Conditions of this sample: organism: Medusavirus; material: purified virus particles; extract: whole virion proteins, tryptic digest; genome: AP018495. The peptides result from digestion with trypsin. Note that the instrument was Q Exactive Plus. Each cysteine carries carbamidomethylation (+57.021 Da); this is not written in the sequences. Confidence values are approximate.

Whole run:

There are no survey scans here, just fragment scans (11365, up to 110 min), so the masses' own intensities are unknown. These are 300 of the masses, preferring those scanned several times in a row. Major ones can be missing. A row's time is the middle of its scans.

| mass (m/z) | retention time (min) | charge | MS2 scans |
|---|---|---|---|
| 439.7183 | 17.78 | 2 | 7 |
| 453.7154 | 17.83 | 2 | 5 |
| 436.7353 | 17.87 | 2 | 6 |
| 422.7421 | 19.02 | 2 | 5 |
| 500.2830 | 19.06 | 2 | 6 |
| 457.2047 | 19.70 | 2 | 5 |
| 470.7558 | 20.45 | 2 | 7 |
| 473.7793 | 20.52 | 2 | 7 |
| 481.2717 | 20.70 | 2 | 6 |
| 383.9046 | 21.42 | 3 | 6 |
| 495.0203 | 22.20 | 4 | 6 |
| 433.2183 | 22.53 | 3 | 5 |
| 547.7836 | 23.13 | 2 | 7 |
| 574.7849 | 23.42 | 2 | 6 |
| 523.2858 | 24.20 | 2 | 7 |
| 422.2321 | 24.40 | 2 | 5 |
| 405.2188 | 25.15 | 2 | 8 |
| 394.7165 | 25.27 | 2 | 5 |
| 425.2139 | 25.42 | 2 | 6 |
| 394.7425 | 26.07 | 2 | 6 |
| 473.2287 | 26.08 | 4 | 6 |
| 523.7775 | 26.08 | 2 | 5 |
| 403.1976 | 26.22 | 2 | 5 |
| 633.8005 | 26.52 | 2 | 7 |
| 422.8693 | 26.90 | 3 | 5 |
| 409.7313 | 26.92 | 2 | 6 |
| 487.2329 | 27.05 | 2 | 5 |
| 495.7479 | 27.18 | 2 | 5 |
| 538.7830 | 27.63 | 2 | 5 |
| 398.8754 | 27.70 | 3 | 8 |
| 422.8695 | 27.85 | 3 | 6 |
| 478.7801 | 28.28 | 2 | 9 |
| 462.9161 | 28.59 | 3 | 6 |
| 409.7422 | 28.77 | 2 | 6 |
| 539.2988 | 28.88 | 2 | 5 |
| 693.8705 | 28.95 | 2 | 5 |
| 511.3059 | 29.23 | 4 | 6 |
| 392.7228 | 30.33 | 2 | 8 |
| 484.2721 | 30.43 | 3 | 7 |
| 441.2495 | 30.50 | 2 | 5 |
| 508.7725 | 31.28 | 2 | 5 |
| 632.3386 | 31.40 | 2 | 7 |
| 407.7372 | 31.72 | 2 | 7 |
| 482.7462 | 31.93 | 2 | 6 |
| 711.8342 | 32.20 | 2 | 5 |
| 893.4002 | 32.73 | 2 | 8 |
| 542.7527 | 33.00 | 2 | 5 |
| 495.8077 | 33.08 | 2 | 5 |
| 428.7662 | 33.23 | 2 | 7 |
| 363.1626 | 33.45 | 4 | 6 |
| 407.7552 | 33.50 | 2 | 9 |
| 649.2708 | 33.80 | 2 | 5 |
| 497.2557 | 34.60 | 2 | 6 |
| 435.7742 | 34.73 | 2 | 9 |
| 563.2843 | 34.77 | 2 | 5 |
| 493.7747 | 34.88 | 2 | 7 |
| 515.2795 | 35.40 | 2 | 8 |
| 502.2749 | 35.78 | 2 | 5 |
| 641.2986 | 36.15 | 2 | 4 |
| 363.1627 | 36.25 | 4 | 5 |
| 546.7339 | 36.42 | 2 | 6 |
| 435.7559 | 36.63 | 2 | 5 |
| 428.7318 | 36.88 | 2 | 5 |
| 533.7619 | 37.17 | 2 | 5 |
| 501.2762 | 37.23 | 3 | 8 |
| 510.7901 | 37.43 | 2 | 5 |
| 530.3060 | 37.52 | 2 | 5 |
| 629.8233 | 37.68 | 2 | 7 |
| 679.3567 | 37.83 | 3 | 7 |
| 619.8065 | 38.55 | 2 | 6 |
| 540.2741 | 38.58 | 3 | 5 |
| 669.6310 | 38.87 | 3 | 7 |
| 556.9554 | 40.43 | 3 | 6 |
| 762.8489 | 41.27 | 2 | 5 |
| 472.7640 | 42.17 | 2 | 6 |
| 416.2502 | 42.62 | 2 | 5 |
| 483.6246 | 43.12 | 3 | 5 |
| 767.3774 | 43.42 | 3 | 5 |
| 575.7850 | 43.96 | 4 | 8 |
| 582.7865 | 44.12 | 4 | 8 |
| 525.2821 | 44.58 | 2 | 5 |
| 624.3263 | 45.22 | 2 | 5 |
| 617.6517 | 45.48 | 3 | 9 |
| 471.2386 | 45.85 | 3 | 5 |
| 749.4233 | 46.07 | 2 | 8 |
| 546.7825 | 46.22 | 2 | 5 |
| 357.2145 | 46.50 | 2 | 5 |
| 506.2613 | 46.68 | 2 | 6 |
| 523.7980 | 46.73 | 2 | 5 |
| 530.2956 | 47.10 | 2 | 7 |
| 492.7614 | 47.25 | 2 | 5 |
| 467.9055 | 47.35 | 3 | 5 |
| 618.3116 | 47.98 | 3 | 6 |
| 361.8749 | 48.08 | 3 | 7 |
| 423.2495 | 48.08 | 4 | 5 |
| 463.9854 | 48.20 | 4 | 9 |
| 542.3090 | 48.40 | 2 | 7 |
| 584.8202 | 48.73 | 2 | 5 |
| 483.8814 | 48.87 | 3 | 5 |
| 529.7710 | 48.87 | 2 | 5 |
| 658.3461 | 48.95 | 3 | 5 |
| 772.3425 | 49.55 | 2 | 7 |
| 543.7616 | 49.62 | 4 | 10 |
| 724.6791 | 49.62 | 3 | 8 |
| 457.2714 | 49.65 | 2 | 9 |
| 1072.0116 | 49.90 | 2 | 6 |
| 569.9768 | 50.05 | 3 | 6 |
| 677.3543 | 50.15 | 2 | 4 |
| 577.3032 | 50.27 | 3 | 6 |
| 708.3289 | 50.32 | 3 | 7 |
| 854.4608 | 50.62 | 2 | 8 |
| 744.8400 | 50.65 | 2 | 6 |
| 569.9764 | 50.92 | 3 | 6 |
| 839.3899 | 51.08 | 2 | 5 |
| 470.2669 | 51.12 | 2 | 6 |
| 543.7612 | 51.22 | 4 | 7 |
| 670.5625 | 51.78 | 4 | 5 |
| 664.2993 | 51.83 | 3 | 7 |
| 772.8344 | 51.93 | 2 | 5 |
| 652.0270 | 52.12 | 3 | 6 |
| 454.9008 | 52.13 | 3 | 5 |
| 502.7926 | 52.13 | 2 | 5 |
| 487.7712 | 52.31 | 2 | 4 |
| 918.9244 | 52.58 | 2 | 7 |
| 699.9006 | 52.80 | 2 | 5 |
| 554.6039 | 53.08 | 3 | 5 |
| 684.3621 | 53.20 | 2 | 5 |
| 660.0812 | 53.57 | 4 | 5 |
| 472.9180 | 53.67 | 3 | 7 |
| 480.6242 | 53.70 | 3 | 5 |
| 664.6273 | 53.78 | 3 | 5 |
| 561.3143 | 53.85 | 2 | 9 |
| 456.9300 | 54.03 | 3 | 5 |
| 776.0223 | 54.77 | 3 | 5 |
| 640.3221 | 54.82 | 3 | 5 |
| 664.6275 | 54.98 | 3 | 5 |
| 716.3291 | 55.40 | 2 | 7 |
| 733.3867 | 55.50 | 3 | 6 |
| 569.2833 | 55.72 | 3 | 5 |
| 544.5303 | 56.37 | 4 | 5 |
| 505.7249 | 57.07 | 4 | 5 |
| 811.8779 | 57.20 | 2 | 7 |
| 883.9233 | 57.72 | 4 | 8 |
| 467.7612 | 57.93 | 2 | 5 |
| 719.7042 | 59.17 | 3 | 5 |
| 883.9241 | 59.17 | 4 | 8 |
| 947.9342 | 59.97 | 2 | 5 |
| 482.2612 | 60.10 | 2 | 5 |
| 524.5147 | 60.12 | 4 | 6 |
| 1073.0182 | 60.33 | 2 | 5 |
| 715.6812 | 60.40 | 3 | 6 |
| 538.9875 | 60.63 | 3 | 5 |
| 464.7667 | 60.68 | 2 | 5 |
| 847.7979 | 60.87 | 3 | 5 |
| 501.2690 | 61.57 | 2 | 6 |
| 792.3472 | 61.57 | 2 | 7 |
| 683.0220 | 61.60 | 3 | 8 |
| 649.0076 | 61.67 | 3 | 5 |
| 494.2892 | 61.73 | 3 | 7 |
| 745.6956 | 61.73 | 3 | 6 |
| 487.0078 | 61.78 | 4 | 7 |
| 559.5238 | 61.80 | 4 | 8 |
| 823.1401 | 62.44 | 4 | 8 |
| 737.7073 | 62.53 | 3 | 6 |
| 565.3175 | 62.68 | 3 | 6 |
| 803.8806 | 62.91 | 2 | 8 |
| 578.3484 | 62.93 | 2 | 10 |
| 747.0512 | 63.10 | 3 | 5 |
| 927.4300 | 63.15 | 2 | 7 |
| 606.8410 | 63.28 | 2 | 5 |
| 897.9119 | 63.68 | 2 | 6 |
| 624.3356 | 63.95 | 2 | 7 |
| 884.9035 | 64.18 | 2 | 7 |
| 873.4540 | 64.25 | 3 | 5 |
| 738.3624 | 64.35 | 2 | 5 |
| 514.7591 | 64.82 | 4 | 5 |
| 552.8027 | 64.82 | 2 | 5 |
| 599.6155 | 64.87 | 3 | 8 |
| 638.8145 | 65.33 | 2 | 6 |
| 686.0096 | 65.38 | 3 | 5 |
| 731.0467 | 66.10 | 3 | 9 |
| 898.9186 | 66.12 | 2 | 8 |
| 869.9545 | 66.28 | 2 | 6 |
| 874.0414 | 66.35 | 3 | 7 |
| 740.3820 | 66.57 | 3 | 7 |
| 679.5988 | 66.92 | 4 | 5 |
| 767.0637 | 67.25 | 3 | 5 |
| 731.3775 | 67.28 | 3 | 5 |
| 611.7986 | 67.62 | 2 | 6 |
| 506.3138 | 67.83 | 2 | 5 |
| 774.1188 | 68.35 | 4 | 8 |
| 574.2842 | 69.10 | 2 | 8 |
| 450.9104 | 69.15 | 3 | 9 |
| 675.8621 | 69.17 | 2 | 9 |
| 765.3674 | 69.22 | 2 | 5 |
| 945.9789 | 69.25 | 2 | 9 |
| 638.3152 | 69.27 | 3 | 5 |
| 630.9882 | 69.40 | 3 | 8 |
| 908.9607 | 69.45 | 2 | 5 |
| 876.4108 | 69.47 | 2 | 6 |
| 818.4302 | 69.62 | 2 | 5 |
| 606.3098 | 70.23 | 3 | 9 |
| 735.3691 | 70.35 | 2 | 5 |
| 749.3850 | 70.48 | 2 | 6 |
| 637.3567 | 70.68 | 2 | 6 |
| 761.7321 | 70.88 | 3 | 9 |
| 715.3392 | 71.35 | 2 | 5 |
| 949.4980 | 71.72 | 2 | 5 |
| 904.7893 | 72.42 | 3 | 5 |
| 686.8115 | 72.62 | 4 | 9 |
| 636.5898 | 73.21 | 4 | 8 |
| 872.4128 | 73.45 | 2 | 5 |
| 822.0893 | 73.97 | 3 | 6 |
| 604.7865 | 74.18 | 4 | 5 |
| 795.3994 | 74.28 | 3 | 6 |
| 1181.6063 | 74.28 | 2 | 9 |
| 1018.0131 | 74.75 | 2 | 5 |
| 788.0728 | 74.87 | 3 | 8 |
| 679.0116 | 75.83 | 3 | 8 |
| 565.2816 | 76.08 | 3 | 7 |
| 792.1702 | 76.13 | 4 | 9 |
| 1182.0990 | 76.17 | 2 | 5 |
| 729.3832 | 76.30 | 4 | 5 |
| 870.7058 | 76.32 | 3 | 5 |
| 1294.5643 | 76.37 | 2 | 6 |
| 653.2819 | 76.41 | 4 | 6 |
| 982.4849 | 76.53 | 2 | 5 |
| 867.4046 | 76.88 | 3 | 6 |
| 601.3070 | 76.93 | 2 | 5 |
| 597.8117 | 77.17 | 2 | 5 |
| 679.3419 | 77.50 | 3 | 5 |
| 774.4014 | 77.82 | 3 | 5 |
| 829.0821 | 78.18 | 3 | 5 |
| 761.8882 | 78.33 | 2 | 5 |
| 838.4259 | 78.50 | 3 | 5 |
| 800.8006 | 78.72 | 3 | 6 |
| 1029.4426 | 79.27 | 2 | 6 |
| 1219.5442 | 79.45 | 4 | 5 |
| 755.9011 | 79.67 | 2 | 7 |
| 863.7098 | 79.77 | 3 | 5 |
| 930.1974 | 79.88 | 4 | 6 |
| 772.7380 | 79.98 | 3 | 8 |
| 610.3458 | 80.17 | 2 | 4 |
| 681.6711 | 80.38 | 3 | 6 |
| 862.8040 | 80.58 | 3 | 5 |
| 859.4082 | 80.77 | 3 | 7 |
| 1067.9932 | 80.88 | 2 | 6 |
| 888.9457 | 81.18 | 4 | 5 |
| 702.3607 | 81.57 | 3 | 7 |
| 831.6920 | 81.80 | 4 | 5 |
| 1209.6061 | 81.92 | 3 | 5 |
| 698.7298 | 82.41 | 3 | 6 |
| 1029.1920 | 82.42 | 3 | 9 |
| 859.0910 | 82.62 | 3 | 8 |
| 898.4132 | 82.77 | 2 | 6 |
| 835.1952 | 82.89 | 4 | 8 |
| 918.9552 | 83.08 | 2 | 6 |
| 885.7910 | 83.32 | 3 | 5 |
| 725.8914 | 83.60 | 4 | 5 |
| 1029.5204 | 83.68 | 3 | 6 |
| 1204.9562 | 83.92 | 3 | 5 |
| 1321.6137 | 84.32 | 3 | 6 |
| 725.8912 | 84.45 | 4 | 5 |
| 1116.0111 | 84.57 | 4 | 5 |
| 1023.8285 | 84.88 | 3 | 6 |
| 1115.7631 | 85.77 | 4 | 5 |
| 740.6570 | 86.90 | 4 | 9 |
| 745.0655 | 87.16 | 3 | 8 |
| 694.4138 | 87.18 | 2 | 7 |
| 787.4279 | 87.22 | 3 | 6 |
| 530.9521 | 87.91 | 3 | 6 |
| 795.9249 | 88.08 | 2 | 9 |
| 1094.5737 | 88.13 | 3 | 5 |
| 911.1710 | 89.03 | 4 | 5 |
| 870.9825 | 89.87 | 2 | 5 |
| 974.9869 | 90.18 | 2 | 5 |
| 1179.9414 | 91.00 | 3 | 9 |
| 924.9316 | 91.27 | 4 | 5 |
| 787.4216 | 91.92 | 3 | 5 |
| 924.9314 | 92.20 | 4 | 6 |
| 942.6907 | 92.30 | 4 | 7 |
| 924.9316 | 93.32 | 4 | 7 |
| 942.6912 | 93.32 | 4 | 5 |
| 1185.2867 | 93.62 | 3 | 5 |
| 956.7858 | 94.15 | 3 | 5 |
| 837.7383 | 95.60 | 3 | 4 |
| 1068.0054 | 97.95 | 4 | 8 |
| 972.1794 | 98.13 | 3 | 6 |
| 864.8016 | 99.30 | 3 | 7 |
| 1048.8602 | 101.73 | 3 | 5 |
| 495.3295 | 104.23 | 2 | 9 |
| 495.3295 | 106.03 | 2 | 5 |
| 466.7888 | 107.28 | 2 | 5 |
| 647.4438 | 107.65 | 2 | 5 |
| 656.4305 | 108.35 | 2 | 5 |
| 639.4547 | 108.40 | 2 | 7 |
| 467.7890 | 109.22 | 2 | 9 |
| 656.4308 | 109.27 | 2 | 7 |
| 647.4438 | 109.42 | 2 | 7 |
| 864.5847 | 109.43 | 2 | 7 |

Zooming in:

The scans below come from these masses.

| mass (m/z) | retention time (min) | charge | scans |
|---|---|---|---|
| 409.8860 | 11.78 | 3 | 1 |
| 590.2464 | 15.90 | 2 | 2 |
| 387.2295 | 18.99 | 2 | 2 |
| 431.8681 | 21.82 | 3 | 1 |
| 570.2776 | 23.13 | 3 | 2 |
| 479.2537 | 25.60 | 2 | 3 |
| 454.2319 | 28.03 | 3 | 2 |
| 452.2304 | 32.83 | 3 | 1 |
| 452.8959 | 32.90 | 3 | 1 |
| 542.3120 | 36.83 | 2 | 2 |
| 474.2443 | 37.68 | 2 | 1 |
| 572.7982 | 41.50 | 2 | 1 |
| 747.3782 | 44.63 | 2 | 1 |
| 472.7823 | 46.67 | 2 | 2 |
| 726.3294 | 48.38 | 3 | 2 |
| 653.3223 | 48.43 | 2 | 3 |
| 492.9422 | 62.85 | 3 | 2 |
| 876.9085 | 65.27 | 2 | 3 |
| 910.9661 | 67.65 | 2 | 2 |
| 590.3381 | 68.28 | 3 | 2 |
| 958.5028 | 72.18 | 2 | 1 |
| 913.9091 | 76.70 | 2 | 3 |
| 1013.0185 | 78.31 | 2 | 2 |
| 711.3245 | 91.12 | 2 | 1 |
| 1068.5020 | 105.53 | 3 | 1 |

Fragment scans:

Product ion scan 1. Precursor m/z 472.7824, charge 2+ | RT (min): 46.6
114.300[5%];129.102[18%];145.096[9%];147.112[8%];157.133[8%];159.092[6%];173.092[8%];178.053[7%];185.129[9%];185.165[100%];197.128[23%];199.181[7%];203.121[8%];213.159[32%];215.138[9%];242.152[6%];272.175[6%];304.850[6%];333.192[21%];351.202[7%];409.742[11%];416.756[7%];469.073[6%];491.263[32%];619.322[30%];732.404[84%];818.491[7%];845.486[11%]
Match: VLLQSAWK (very high, 99%)
Annotated peaks:
114.300[5%] ?;129.102[18%] y_1-H2O;145.096[9%] ?;147.112[8%] y_1;157.133[8%] ?;159.092[6%] immonium W;173.092[8%] ?;178.053[7%] ?;185.129[9%] ?;185.165[100%] a_2;197.128[23%] ?;199.181[7%] ?;203.121[8%] ?;213.159[32%] b_2;215.138[9%] ?;242.152[6%] int(LQ);272.175[6%] ?;304.850[6%] ?;333.192[21%] y_2;351.202[7%] ?;409.742[11%] ?;416.756[7%] ?;469.073[6%] ?;491.263[32%] y_4;619.322[30%] y_5;732.404[84%] y_6;818.491[7%] ?;845.486[11%] y_7

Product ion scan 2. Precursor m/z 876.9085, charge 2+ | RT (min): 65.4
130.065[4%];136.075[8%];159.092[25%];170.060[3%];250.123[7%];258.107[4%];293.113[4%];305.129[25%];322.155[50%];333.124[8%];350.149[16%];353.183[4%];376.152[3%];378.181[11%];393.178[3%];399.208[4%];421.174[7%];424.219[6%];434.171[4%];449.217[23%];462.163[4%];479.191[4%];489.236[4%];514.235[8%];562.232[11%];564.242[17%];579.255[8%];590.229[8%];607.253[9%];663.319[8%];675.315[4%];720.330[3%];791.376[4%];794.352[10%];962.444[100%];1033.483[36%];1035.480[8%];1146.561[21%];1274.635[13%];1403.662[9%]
Match: unidentified

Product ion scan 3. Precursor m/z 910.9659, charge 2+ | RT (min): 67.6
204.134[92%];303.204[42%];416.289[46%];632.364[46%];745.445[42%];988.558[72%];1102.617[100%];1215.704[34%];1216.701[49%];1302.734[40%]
Match: ASDSSASINSGVLSEIVGK (very high, 99%)
Annotated peaks:
204.134[92%] y_2;303.204[42%] y_3;416.289[46%] y_4;632.364[46%] y_6;745.445[42%] y_7;988.558[72%] y_10;1102.617[100%] y_11;1215.704[34%] y_12;1216.701[49%] y_12 13C;1302.734[40%] y_13

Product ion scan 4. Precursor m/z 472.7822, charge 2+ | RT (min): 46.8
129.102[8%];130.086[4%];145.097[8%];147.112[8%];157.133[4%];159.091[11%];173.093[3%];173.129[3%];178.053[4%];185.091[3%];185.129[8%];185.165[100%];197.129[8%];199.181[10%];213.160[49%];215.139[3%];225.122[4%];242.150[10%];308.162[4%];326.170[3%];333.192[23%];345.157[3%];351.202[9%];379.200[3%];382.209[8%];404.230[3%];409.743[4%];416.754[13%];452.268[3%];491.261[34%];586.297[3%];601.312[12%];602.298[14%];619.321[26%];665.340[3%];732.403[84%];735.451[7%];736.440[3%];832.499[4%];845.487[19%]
The same precursor as scan 1 and at about the same time. The peaks in common include that scan's b_2, y_1, y_2, y_4, y_5, y_6 and y_7.
Match: VLLQSAWK (very high, 99%)
Annotated peaks:
129.102[8%] y_1-H2O;130.086[4%] y_1-NH3;145.097[8%] ?;147.112[8%] y_1;157.133[4%] ?;159.091[11%] immonium W;173.093[3%] ?;173.129[3%] ?;178.053[4%] ?;185.091[3%] ?;185.129[8%] ?;185.165[100%] a_2;197.129[8%] ?;199.181[10%] ?;213.160[49%] b_2;215.139[3%] ?;225.122[4%] ?;242.150[10%] int(LQ);308.162[4%] ?;326.170[3%] ?;333.192[23%] y_2;345.157[3%] int(SAW);351.202[9%] ?;379.200[3%] ?;382.209[8%] ?;404.230[3%] y_3;409.743[4%] ?;416.754[13%] ?;452.268[3%] ?;491.261[34%] y_4;586.297[3%] ?;601.312[12%] y_5-H2O;602.298[14%] y_5-NH3;619.321[26%] y_5;665.340[3%] ?;732.403[84%] y_6;735.451[7%] ?;736.440[3%] ?;832.499[4%] ?;845.487[19%] y_7

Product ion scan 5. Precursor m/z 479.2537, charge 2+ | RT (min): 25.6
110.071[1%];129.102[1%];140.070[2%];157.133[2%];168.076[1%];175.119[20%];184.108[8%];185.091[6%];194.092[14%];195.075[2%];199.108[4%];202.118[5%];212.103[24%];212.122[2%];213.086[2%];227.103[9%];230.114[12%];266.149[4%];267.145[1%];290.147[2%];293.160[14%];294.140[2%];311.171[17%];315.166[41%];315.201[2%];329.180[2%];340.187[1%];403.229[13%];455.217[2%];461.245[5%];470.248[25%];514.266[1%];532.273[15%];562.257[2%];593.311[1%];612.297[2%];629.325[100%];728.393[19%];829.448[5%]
Match: QTVPEIDR (very high, 99%)
Annotated peaks:
110.071[1%] ?;129.102[1%] ?;140.070[2%] ?;157.133[2%] ?;168.076[1%] ?;175.119[20%] y_1;184.108[8%] ?;185.091[6%] ?;194.092[14%] ?;195.075[2%] ?;199.108[4%] int(PE-CO);202.118[5%] a_2;212.103[24%] b_2-H2O;212.122[2%] ?;213.086[2%] b_2-NH3;227.103[9%] int(PE);230.114[12%] b_2;266.149[4%] ?;267.145[1%] ?;290.147[2%] y_2;293.160[14%] ?;294.140[2%] ?;311.171[17%] b_3-H2O;315.166[41%] y_5 2+;315.201[2%] ?;329.180[2%] b_3;340.187[1%] int(PEI);403.229[13%] y_3;455.217[2%] int(PEID);461.245[5%] ?;470.248[25%] precursor-H2O 2+;514.266[1%] y_4-H2O;532.273[15%] y_4;562.257[2%] ?;593.311[1%] ?;612.297[2%] y_5-NH3;629.325[100%] y_5;728.393[19%] y_6;829.448[5%] y_7

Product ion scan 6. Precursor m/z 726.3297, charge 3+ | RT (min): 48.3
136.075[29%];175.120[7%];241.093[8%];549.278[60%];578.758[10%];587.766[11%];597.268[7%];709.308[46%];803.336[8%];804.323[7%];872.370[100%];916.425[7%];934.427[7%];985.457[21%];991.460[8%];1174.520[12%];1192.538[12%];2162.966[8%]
Match: EAYRDEGLGNSIYCPNYR (high, 90%)
Annotated peaks:
136.075[29%] immonium Y;175.120[7%] y_1;241.093[8%] ?;549.278[60%] y_4;578.758[10%] ?;587.766[11%] b_11-H2O 2+;597.268[7%] ?;709.308[46%] y_5;803.336[8%] b_7-H2O;804.323[7%] b_7-NH3;872.370[100%] y_6;916.425[7%] b_8-H2O;934.427[7%] b_8;985.457[21%] y_7;991.460[8%] b_9;1174.520[12%] b_11-H2O;1192.538[12%] b_11;2162.966[8%] ?

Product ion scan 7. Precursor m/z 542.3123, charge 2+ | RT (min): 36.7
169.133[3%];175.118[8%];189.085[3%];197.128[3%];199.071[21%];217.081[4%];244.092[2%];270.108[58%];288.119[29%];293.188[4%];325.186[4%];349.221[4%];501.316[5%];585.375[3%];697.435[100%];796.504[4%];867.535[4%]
Match: DTAVPVQVVR (very high, 99%)
Annotated peaks:
169.133[3%] int(VP-CO);175.118[8%] y_1;189.085[3%] a_2;197.128[3%] int(VP);199.071[21%] b_2-H2O;217.081[4%] b_2;244.092[2%] ?;270.108[58%] b_3-H2O;288.119[29%] b_3;293.188[4%] ?;325.186[4%] int(PVQ);349.221[4%] y_6 2+;501.316[5%] y_4;585.375[3%] ?;697.435[100%] y_6;796.504[4%] y_7;867.535[4%] y_8

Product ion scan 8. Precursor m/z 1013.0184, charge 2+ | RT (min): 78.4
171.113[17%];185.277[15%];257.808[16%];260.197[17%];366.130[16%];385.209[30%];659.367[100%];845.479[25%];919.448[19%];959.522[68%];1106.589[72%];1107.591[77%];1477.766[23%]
Match: LGVDYSANVFNSVGNEVLK (high, 90%)
Annotated peaks:
171.113[17%] b_2;185.277[15%] ?;257.808[16%] ?;260.197[17%] y_2;366.130[16%] int(DYS);385.209[30%] b_4;659.367[100%] y_6;845.479[25%] y_8;919.448[19%] b_9;959.522[68%] y_9;1106.589[72%] y_10;1107.591[77%] y_10 13C;1477.766[23%] y_14

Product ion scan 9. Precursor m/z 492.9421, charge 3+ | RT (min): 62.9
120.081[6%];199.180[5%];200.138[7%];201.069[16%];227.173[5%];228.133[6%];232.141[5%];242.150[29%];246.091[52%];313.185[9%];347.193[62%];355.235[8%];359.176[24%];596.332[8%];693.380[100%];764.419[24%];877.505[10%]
Match: MNLLQLAPGGHLGR (very high, 99%)
Annotated peaks:
120.081[6%] ?;199.180[5%] ?;200.138[7%] int(NL-CO);201.069[16%] ?;227.173[5%] ?;228.133[6%] int(NL);232.141[5%] y_2;242.150[29%] int(LQ);246.091[52%] b_2;313.185[9%] int(QLA);347.193[62%] y_7 2+;355.235[8%] int(LLQ);359.176[24%] b_3;596.332[8%] y_6;693.380[100%] y_7;764.419[24%] y_8;877.505[10%] y_9

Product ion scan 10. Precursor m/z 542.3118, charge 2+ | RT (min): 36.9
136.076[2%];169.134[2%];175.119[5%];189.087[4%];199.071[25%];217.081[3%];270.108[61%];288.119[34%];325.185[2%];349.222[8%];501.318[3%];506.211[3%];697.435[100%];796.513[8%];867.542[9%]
The same precursor as scan 7 and at about the same time. Recurring here: that scan's b_2, b_3, y_1, y_4, y_6, y_6 2+ and y_8.
Match: DTAVPVQVVR (very high, 99%)
Annotated peaks:
136.076[2%] ?;169.134[2%] ?;175.119[5%] y_1;189.087[4%] a_2;199.071[25%] b_2-H2O;217.081[3%] b_2;270.108[61%] b_3-H2O;288.119[34%] b_3;325.185[2%] int(PVQ);349.222[8%] y_6 2+;501.318[3%] y_4;506.211[3%] ?;697.435[100%] y_6;796.513[8%] ?;867.542[9%] y_8

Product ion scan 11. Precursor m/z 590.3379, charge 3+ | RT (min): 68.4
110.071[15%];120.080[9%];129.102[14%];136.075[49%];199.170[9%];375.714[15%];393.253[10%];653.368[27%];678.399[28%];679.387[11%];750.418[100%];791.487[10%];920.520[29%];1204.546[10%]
Match: KGPAPLNLEVPPYVFK (high, 90%)
Annotated peaks:
110.071[15%] ?;120.080[9%] immonium F;129.102[14%] y_1-H2O;136.075[49%] immonium Y;199.170[9%] ?;375.714[15%] y_6 2+;393.253[10%] y_3;653.368[27%] y_5;678.399[28%] b_7;679.387[11%] ?;750.418[100%] y_6;791.487[10%] b_8;920.520[29%] b_9;1204.546[10%] ?

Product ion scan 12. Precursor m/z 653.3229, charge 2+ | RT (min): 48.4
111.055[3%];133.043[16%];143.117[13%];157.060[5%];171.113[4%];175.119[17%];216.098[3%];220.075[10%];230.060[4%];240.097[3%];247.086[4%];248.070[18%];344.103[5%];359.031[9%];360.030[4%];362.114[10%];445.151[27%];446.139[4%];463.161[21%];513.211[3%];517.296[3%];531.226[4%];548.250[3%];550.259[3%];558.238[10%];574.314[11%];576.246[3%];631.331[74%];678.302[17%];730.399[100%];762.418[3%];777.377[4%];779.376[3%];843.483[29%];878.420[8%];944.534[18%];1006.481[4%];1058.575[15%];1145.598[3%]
Match: CSNTIVGGGWVR (very high, 99%)
Annotated peaks:
111.055[3%] ?;133.043[16%] a_1;143.117[13%] ?;157.060[5%] ?;171.113[4%] ?;175.119[17%] y_1;216.098[3%] int(NT);220.075[10%] a_2;230.060[4%] b_2-H2O;240.097[3%] ?;247.086[4%] ?;248.070[18%] b_2;344.103[5%] b_3-H2O;359.031[9%] ?;360.030[4%] ?;362.114[10%] b_3;445.151[27%] b_4-H2O;446.139[4%] b_4-NH3;463.161[21%] b_4;513.211[3%] ?;517.296[3%] y_4;531.226[4%] ?;548.250[3%] a_5;550.259[3%] ?;558.238[10%] b_5-H2O;574.314[11%] y_5;576.246[3%] b_5;631.331[74%] y_6;678.302[17%] ?;730.399[100%] y_7;762.418[3%] ?;777.377[4%] ?;779.376[3%] ?;843.483[29%] y_8;878.420[8%] ?;944.534[18%] y_9;1006.481[4%] ?;1058.575[15%] y_10;1145.598[3%] y_11

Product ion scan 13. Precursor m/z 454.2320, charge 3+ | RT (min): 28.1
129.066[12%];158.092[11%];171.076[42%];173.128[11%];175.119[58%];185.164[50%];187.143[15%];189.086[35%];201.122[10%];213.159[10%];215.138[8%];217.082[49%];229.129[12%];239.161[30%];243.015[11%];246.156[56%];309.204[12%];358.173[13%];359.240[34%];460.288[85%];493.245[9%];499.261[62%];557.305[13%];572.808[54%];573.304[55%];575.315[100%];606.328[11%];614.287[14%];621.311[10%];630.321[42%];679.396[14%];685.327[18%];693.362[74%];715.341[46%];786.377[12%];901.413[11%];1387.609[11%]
Match: TDLRNDADTIAR (very high, 99%)
Annotated peaks:
129.066[12%] ?;158.092[11%] y_1-NH3;171.076[42%] ?;173.128[11%] ?;175.119[58%] y_1;185.164[50%] ?;187.143[15%] int(TI-CO);189.086[35%] a_2;201.122[10%] ?;213.159[10%] ?;215.138[8%] int(TI);217.082[49%] b_2;229.129[12%] y_2-NH3;239.161[30%] ?;243.015[11%] ?;246.156[56%] y_2;309.204[12%] ?;358.173[13%] b_6 2+;359.240[34%] y_3;460.288[85%] y_4;493.245[9%] ?;499.261[62%] int(DLRN);557.305[13%] y_5-H2O;572.808[54%] y_10 2+;573.304[55%] ?;575.315[100%] y_5;606.328[11%] ?;614.287[14%] ?;621.311[10%] y_11-H2O 2+;630.321[42%] y_11 2+;679.396[14%] ?;685.327[18%] ?;693.362[74%] ?;715.341[46%] b_6;786.377[12%] b_7;901.413[11%] ?;1387.609[11%] ?

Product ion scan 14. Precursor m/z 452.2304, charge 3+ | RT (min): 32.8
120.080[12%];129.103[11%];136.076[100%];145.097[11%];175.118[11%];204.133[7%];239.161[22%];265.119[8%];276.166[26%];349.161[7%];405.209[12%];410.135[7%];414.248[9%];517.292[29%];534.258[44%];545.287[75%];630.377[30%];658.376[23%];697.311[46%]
Match: RISGMIYEETR (very high, 99%)
Annotated peaks:
120.080[12%] ?;129.103[11%] ?;136.076[100%] immonium Y;145.097[11%] ?;175.118[11%] y_1;204.133[7%] ?;239.161[22%] ?;265.119[8%] ?;276.166[26%] y_2;349.161[7%] y_5 2+;405.209[12%] y_3;410.135[7%] ?;414.248[9%] b_4;517.292[29%] a_5;534.258[44%] y_4;545.287[75%] b_5;630.377[30%] a_6;658.376[23%] b_6;697.311[46%] y_5

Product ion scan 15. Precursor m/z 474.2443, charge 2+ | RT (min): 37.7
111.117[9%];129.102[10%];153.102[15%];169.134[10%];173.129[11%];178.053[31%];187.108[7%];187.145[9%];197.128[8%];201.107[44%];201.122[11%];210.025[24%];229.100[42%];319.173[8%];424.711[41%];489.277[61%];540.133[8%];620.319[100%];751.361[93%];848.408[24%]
Match: VPMMGISGR (very high, 99%)
Annotated peaks:
111.117[9%] ?;129.102[10%] ?;153.102[15%] ?;169.134[10%] a_2;173.129[11%] int(IS-CO);178.053[31%] ?;187.108[7%] ?;187.145[9%] ?;197.128[8%] b_2;201.107[44%] int(PM-CO);201.122[11%] int(IS);210.025[24%] ?;229.100[42%] int(PM);319.173[8%] y_3;424.711[41%] y_8 2+;489.277[61%] y_5;540.133[8%] ?;620.319[100%] y_6;751.361[93%] y_7;848.408[24%] y_8

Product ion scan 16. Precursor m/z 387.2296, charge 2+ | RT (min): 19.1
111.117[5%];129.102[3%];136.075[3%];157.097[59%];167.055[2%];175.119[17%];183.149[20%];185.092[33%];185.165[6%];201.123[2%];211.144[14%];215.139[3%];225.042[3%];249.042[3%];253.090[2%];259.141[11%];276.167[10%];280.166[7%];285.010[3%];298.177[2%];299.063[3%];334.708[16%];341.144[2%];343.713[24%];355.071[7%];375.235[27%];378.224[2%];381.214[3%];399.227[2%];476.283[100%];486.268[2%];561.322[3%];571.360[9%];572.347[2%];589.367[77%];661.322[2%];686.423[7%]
Match: SPLTVTR (high, 95%)
Annotated peaks:
111.117[5%] ?;129.102[3%] ?;136.075[3%] ?;157.097[59%] a_2;167.055[2%] ?;175.119[17%] y_1;183.149[20%] int(PL-CO);185.092[33%] b_2;185.165[6%] ?;201.123[2%] int(TV);211.144[14%] int(PL);215.139[3%] int(LT);225.042[3%] ?;249.042[3%] ?;253.090[2%] ?;259.141[11%] y_2-NH3;276.167[10%] y_2;280.166[7%] b_3-H2O;285.010[3%] ?;298.177[2%] b_3;299.063[3%] ?;334.708[16%] y_6-H2O 2+;341.144[2%] ?;343.713[24%] y_6 2+;355.071[7%] ?;375.235[27%] y_3;378.224[2%] precursor-H2O 2+;381.214[3%] b_4-H2O;399.227[2%] b_4;476.283[100%] y_4;486.268[2%] ?;561.322[3%] ?;571.360[9%] y_5-H2O;572.347[2%] ?;589.367[77%] y_5;661.322[2%] ?;686.423[7%] y_6

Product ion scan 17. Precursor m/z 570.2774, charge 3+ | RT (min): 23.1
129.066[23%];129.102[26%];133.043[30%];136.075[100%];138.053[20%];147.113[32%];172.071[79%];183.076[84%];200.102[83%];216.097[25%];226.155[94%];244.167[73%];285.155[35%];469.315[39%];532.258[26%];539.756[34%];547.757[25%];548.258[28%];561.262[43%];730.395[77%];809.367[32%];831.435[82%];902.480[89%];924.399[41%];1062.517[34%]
Match: AQGNIYCATCTPKPK (very high, 99%)
Annotated peaks:
129.066[23%] ?;129.102[26%] y_1-H2O;133.043[30%] immonium C(cam);136.075[100%] immonium Y;138.053[20%] ?;147.113[32%] y_1;172.071[79%] int(GN);183.076[84%] b_2-NH3;200.102[83%] b_2;216.097[25%] ?;226.155[94%] y_2-H2O;244.167[73%] y_2;285.155[35%] int(GNI);469.315[39%] y_4;532.258[26%] ?;539.756[34%] ?;547.757[25%] ?;548.258[28%] ?;561.262[43%] ?;730.395[77%] y_6;809.367[32%] ?;831.435[82%] y_7;902.480[89%] y_8;924.399[41%] ?;1062.517[34%] y_9

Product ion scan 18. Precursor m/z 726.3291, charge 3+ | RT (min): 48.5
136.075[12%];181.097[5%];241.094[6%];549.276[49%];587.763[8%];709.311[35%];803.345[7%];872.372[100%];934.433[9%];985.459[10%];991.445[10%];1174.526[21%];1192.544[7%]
The same precursor as scan 6 and at about the same time. The peaks in common include that scan's b_8, b_9, b_11, y_4, y_5, y_6 and y_7.
Match: EAYRDEGLGNSIYCPNYR (high, 90%)
Annotated peaks:
136.075[12%] immonium Y;181.097[5%] ?;241.094[6%] ?;549.276[49%] y_4;587.763[8%] b_11-H2O 2+;709.311[35%] y_5;803.345[7%] b_7-H2O;872.372[100%] y_6;934.433[9%] b_8;985.459[10%] y_7;991.445[10%] b_9;1174.526[21%] b_11-H2O;1192.544[7%] b_11

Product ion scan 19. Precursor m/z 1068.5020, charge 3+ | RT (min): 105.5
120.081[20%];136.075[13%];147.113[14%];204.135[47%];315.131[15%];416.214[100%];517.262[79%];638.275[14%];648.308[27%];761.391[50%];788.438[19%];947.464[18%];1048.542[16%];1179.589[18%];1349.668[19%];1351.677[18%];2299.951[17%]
Match: NYDGDVQSDSIAQGFGSLGLMTSVLMTPDGK (high, 90%)
Annotated peaks:
120.081[20%] immonium F;136.075[13%] immonium Y;147.113[14%] y_1;204.135[47%] y_2;315.131[15%] ?;416.214[100%] y_4;517.262[79%] y_5;638.275[14%] ?;648.308[27%] y_6;761.391[50%] y_7;788.438[19%] ?;947.464[18%] ?;1048.542[16%] y_10;1179.589[18%] y_11;1349.668[19%] y_13;1351.677[18%] ?;2299.951[17%] ?

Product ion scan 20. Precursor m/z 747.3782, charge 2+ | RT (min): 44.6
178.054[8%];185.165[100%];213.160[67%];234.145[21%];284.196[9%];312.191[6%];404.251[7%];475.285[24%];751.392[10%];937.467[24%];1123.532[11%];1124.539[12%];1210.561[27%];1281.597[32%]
Match: VIASGEGEFEAGISK (very high, 99%)
Annotated peaks:
178.054[8%] ?;185.165[100%] a_2;213.160[67%] b_2;234.145[21%] y_2;284.196[9%] b_3;312.191[6%] ?;404.251[7%] y_4;475.285[24%] y_5;751.392[10%] y_7;937.467[24%] y_9;1123.532[11%] y_11;1124.539[12%] y_11 13C;1210.561[27%] y_12;1281.597[32%] y_13

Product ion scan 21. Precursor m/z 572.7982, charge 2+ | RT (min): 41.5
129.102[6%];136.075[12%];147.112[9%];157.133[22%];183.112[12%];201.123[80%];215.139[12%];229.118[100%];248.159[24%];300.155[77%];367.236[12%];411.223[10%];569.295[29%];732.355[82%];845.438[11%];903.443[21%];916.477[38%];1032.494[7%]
Match: LDAIYGTYTK (very high, 99%)
Annotated peaks:
129.102[6%] y_1-H2O;136.075[12%] immonium Y;147.112[9%] y_1;157.133[22%] ?;183.112[12%] ?;201.123[80%] a_2;215.139[12%] ?;229.118[100%] b_2;248.159[24%] y_2;300.155[77%] b_3;367.236[12%] ?;411.223[10%] y_3;569.295[29%] y_5;732.355[82%] y_6;845.438[11%] y_7;903.443[21%] ?;916.477[38%] y_8;1032.494[7%] ?

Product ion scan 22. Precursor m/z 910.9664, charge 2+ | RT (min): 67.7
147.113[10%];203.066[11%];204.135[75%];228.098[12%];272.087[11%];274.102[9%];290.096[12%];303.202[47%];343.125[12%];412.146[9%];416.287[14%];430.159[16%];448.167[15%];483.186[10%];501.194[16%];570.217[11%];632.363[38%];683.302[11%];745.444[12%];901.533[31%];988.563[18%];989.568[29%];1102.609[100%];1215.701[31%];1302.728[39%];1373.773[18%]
The same precursor as scan 3 and at about the same time. Recurring here: scan 3's y_3, y_4, y_6, y_7, y_10, y_11, y_12 and y_13.
Match: ASDSSASINSGVLSEIVGK (very high, 99%)
Annotated peaks:
147.113[10%] y_1;203.066[11%] int(SD);204.135[75%] y_2;228.098[12%] ?;272.087[11%] int(SDS-H2O);274.102[9%] b_3;290.096[12%] int(SDS);303.202[47%] y_3;343.125[12%] b_4-H2O;412.146[9%] ?;416.287[14%] y_4;430.159[16%] b_5-H2O;448.167[15%] b_5;483.186[10%] ?;501.194[16%] b_6-H2O;570.217[11%] ?;632.363[38%] y_6;683.302[11%] ?;745.444[12%] y_7;901.533[31%] y_9;988.563[18%] y_10;989.568[29%] ?;1102.609[100%] y_11;1215.701[31%] y_12;1302.728[39%] y_13;1373.773[18%] y_14

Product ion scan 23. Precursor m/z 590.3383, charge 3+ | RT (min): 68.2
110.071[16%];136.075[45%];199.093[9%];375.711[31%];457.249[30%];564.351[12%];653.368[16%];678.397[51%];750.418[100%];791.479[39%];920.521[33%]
Same precursor as scan 11 and at about the same time. Recurring here: scan 11's b_7, b_8, b_9, y_5, y_6 and y_6 2+.
Match: KGPAPLNLEVPPYVFK (high, 90%)
Annotated peaks:
110.071[16%] ?;136.075[45%] immonium Y;199.093[9%] ?;375.711[31%] y_6 2+;457.249[30%] ?;564.351[12%] b_6;653.368[16%] y_5;678.397[51%] b_7;750.418[100%] y_6;791.479[39%] b_8;920.521[33%] b_9

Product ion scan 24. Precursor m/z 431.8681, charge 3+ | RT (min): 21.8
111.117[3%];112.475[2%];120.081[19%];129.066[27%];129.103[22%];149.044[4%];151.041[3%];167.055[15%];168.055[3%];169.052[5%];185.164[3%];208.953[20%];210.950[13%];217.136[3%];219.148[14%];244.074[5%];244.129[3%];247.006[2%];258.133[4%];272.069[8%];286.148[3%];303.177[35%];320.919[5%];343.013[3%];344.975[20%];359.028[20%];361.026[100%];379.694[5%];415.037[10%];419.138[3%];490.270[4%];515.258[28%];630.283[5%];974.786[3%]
Match: ECFVKDPDQR (high, 90%)
Annotated peaks:
111.117[3%] ?;112.475[2%] ?;120.081[19%] immonium F;129.066[27%] ?;129.103[22%] ?;149.044[4%] ?;151.041[3%] ?;167.055[15%] ?;168.055[3%] ?;169.052[5%] ?;185.164[3%] ?;208.953[20%] ?;210.950[13%] ?;217.136[3%] ?;219.148[14%] ?;244.074[5%] ?;244.129[3%] ?;247.006[2%] ?;258.133[4%] y_4 2+;272.069[8%] b_2-H2O;286.148[3%] y_2-NH3;303.177[35%] y_2;320.919[5%] ?;343.013[3%] ?;344.975[20%] ?;359.028[20%] ?;361.026[100%] ?;379.694[5%] y_6 2+;415.037[10%] ?;419.138[3%] b_3-H2O;490.270[4%] int(FVKD);515.258[28%] y_4;630.283[5%] y_5;974.786[3%] ?

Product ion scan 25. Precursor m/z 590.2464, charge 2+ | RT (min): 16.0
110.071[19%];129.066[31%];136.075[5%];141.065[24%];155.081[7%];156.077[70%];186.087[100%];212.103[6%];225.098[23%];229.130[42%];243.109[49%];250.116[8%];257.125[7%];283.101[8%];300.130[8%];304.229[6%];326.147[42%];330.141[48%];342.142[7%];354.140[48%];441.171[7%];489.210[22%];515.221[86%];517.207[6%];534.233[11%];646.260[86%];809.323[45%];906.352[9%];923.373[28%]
Match: AGGANYMGQSSH (very high, 99%)
Annotated peaks:
110.071[19%] immonium H;129.066[31%] b_2;136.075[5%] immonium Y;141.065[24%] ?;155.081[7%] ?;156.077[70%] y_1;186.087[100%] b_3;212.103[6%] ?;225.098[23%] y_2-H2O;229.130[42%] a_4;243.109[49%] y_2;250.116[8%] ?;257.125[7%] b_4;283.101[8%] ?;300.130[8%] int(GGAN);304.229[6%] ?;326.147[42%] ?;330.141[48%] y_3;342.142[7%] ?;354.140[48%] b_5-NH3;441.171[7%] y_4-NH3;489.210[22%] ?;515.221[86%] y_5;517.207[6%] b_6-NH3;534.233[11%] b_6;646.260[86%] y_6;809.323[45%] y_7;906.352[9%] ?;923.373[28%] y_8

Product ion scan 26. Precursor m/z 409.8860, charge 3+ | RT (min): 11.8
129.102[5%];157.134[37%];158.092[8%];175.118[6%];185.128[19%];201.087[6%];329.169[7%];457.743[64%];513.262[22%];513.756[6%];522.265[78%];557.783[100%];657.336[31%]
Match: LAETRPEAAGGR (high, 90%)
Annotated peaks:
129.102[5%] ?;157.134[37%] a_2;158.092[8%] y_1-NH3;175.118[6%] y_1;185.128[19%] b_2;201.087[6%] int(AE);329.169[7%] y_7 2+;457.743[64%] y_9 2+;513.262[22%] y_10-H2O 2+;513.756[6%] y_10-NH3 2+;522.265[78%] y_10 2+;557.783[100%] y_11 2+;657.336[31%] y_7

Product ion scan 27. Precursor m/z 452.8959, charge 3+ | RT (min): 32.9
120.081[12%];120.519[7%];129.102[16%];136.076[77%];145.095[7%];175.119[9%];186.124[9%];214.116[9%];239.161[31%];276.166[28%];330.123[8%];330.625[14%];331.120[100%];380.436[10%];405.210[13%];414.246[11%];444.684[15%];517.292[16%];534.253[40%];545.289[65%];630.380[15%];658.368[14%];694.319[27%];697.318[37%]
Match: RISGMIYEETR selected as M+2 (high, 90%)
Annotated peaks:
120.081[12%] ?;120.519[7%] ?;129.102[16%] ?;136.076[77%] immonium Y;145.095[7%] ?;175.119[9%] y_1;186.124[9%] ?;214.116[9%] ?;239.161[31%] ?;276.166[28%] y_2;330.123[8%] ?;330.625[14%] ?;331.120[100%] ?;380.436[10%] ?;405.210[13%] y_3;414.246[11%] b_4;444.684[15%] ?;517.292[16%] a_5;534.253[40%] y_4;545.289[65%] b_5;630.380[15%] a_6;658.368[14%] b_6;694.319[27%] ?;697.318[37%] y_5

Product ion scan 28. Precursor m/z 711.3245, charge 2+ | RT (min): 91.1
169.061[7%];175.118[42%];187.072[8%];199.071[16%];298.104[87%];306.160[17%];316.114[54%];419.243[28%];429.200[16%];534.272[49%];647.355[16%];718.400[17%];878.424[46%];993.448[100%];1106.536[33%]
Match: [+42.0106]-GSELDCALDLMR (very high, 99%)
Annotated peaks:
169.061[7%] b_2-H2O;175.118[42%] y_1;187.072[8%] b_2;199.071[16%] ?;298.104[87%] b_3-H2O;306.160[17%] y_2;316.114[54%] b_3;419.243[28%] y_3;429.200[16%] b_4;534.272[49%] y_4;647.355[16%] y_5;718.400[17%] y_6;878.424[46%] y_7;993.448[100%] y_8;1106.536[33%] y_9

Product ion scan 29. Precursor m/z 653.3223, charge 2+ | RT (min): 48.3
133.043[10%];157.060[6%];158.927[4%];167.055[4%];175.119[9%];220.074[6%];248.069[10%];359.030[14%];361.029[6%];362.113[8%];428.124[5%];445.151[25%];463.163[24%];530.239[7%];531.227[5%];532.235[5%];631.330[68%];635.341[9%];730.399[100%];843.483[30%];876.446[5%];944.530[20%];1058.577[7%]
The same precursor as scan 12 and at about the same time. Shared peaks include scan 12's b_3, b_4, y_1, y_6, y_7, y_8, y_9 and y_10.
Match: CSNTIVGGGWVR (very high, 99%)
Annotated peaks:
133.043[10%] a_1;157.060[6%] ?;158.927[4%] ?;167.055[4%] ?;175.119[9%] y_1;220.074[6%] a_2;248.069[10%] b_2;359.030[14%] ?;361.029[6%] ?;362.113[8%] b_3;428.124[5%] ?;445.151[25%] b_4-H2O;463.163[24%] b_4;530.239[7%] ?;531.227[5%] ?;532.235[5%] ?;631.330[68%] y_6;635.341[9%] ?;730.399[100%] y_7;843.483[30%] y_8;876.446[5%] ?;944.530[20%] y_9;1058.577[7%] y_10

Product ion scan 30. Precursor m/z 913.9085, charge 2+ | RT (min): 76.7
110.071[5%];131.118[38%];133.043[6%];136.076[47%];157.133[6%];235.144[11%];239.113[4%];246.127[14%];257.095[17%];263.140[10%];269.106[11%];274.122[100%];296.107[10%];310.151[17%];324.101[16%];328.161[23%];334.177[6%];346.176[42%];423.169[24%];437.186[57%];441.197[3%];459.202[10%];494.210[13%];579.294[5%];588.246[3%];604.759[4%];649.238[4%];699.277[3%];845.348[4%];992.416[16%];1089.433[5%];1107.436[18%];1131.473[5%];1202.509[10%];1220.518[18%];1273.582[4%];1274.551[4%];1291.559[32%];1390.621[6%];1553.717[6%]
Match: LCYVALDFEQEMHTA (very high, 99%)
Annotated peaks:
110.071[5%] immonium H;131.118[38%] ?;133.043[6%] immonium C(cam);136.076[47%] immonium Y;157.133[6%] ?;235.144[11%] int(YV-CO);239.113[4%] int(HT);246.127[14%] a_2;257.095[17%] ?;263.140[10%] int(YV);269.106[11%] int(MH);274.122[100%] b_2;296.107[10%] int(CY-CO);310.151[17%] y_3-H2O;324.101[16%] int(CY);328.161[23%] y_3;334.177[6%] int(YVA);346.176[42%] ?;423.169[24%] y_7 2+;437.186[57%] b_3;441.197[3%] y_4-H2O;459.202[10%] y_4;494.210[13%] int(CYVA);579.294[5%] ?;588.246[3%] y_5;604.759[4%] ?;649.238[4%] ?;699.277[3%] y_6-NH3;845.348[4%] y_7;992.416[16%] y_8;1089.433[5%] y_9-H2O;1107.436[18%] y_9;1131.473[5%] ?;1202.509[10%] y_10-H2O;1220.518[18%] y_10;1273.582[4%] ?;1274.551[4%] y_11-NH3;1291.559[32%] y_11;1390.621[6%] y_12;1553.717[6%] y_13

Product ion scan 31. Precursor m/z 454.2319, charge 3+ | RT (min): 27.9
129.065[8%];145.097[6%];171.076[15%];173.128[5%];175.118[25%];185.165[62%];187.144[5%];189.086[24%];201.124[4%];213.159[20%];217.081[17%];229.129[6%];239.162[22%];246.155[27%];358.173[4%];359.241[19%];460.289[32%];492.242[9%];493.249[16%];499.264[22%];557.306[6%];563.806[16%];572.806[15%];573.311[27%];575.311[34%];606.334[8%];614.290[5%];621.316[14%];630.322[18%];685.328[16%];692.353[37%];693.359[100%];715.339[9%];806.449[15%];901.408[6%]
The same precursor as scan 13 and at about the same time. Recurring here: that scan's b_6 2+, y_1, y_2, y_3, y_4, y_5, y_10 2+ and y_11 2+.
Match: TDLRNDADTIAR (very high, 99%)
Annotated peaks:
129.065[8%] ?;145.097[6%] ?;171.076[15%] ?;173.128[5%] ?;175.118[25%] y_1;185.165[62%] ?;187.144[5%] ?;189.086[24%] a_2;201.124[4%] ?;213.159[20%] ?;217.081[17%] b_2;229.129[6%] y_2-NH3;239.162[22%] ?;246.155[27%] y_2;358.173[4%] b_6 2+;359.241[19%] y_3;460.289[32%] y_4;492.242[9%] ?;493.249[16%] ?;499.264[22%] int(DLRN);557.306[6%] y_5-H2O;563.806[16%] y_10-H2O 2+;572.806[15%] y_10 2+;573.311[27%] ?;575.311[34%] y_5;606.334[8%] ?;614.290[5%] ?;621.316[14%] y_11-H2O 2+;630.322[18%] y_11 2+;685.328[16%] ?;692.353[37%] ?;693.359[100%] ?;715.339[9%] b_6;806.449[15%] ?;901.408[6%] b_8

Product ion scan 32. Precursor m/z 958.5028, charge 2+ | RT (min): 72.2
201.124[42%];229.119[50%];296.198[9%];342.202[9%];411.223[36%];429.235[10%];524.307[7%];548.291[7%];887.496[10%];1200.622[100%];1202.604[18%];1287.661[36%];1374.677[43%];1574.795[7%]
Match: DILSLSSPSEGTQELALR (high, 90%)
Annotated peaks:
201.124[42%] a_2;229.119[50%] b_2;296.198[9%] ?;342.202[9%] b_3;411.223[36%] b_4-H2O;429.235[10%] b_4;524.307[7%] b_5-H2O;548.291[7%] ?;887.496[10%] y_8;1200.622[100%] y_11;1202.604[18%] ?;1287.661[36%] y_12;1374.677[43%] y_13;1574.795[7%] y_15

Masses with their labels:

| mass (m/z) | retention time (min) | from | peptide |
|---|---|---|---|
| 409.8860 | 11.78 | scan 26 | LAETRPEAAGGR |
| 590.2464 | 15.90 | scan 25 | AGGANYMGQSSH |
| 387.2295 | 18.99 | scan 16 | SPLTVTR |
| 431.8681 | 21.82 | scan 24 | ECFVKDPDQR |
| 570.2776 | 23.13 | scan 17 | AQGNIYCATCTPKPK |
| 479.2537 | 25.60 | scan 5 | QTVPEIDR |
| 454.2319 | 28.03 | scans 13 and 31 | TDLRNDADTIAR |
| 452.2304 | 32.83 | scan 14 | RISGMIYEETR |
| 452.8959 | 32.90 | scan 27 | RISGMIYEETR selected as M+2 |
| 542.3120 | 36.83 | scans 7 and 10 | DTAVPVQVVR |
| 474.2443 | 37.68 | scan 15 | VPMMGISGR |
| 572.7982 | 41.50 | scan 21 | LDAIYGTYTK |
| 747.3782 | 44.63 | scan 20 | VIASGEGEFEAGISK |
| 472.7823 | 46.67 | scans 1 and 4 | VLLQSAWK |
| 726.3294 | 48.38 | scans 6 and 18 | EAYRDEGLGNSIYCPNYR |
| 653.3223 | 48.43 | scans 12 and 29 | CSNTIVGGGWVR |
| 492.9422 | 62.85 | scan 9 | MNLLQLAPGGHLGR |
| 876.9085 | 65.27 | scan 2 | unknown |
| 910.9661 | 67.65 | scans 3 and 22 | ASDSSASINSGVLSEIVGK |
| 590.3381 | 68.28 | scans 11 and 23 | KGPAPLNLEVPPYVFK |
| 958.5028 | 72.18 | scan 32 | DILSLSSPSEGTQELALR |
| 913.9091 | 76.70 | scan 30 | LCYVALDFEQEMHTA |
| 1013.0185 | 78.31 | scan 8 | LGVDYSANVFNSVGNEVLK |
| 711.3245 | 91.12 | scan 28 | [+42.0106]-GSELDCALDLMR |
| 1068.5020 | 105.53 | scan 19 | NYDGDVQSDSIAQGFGSLGLMTSVLMTPDGK |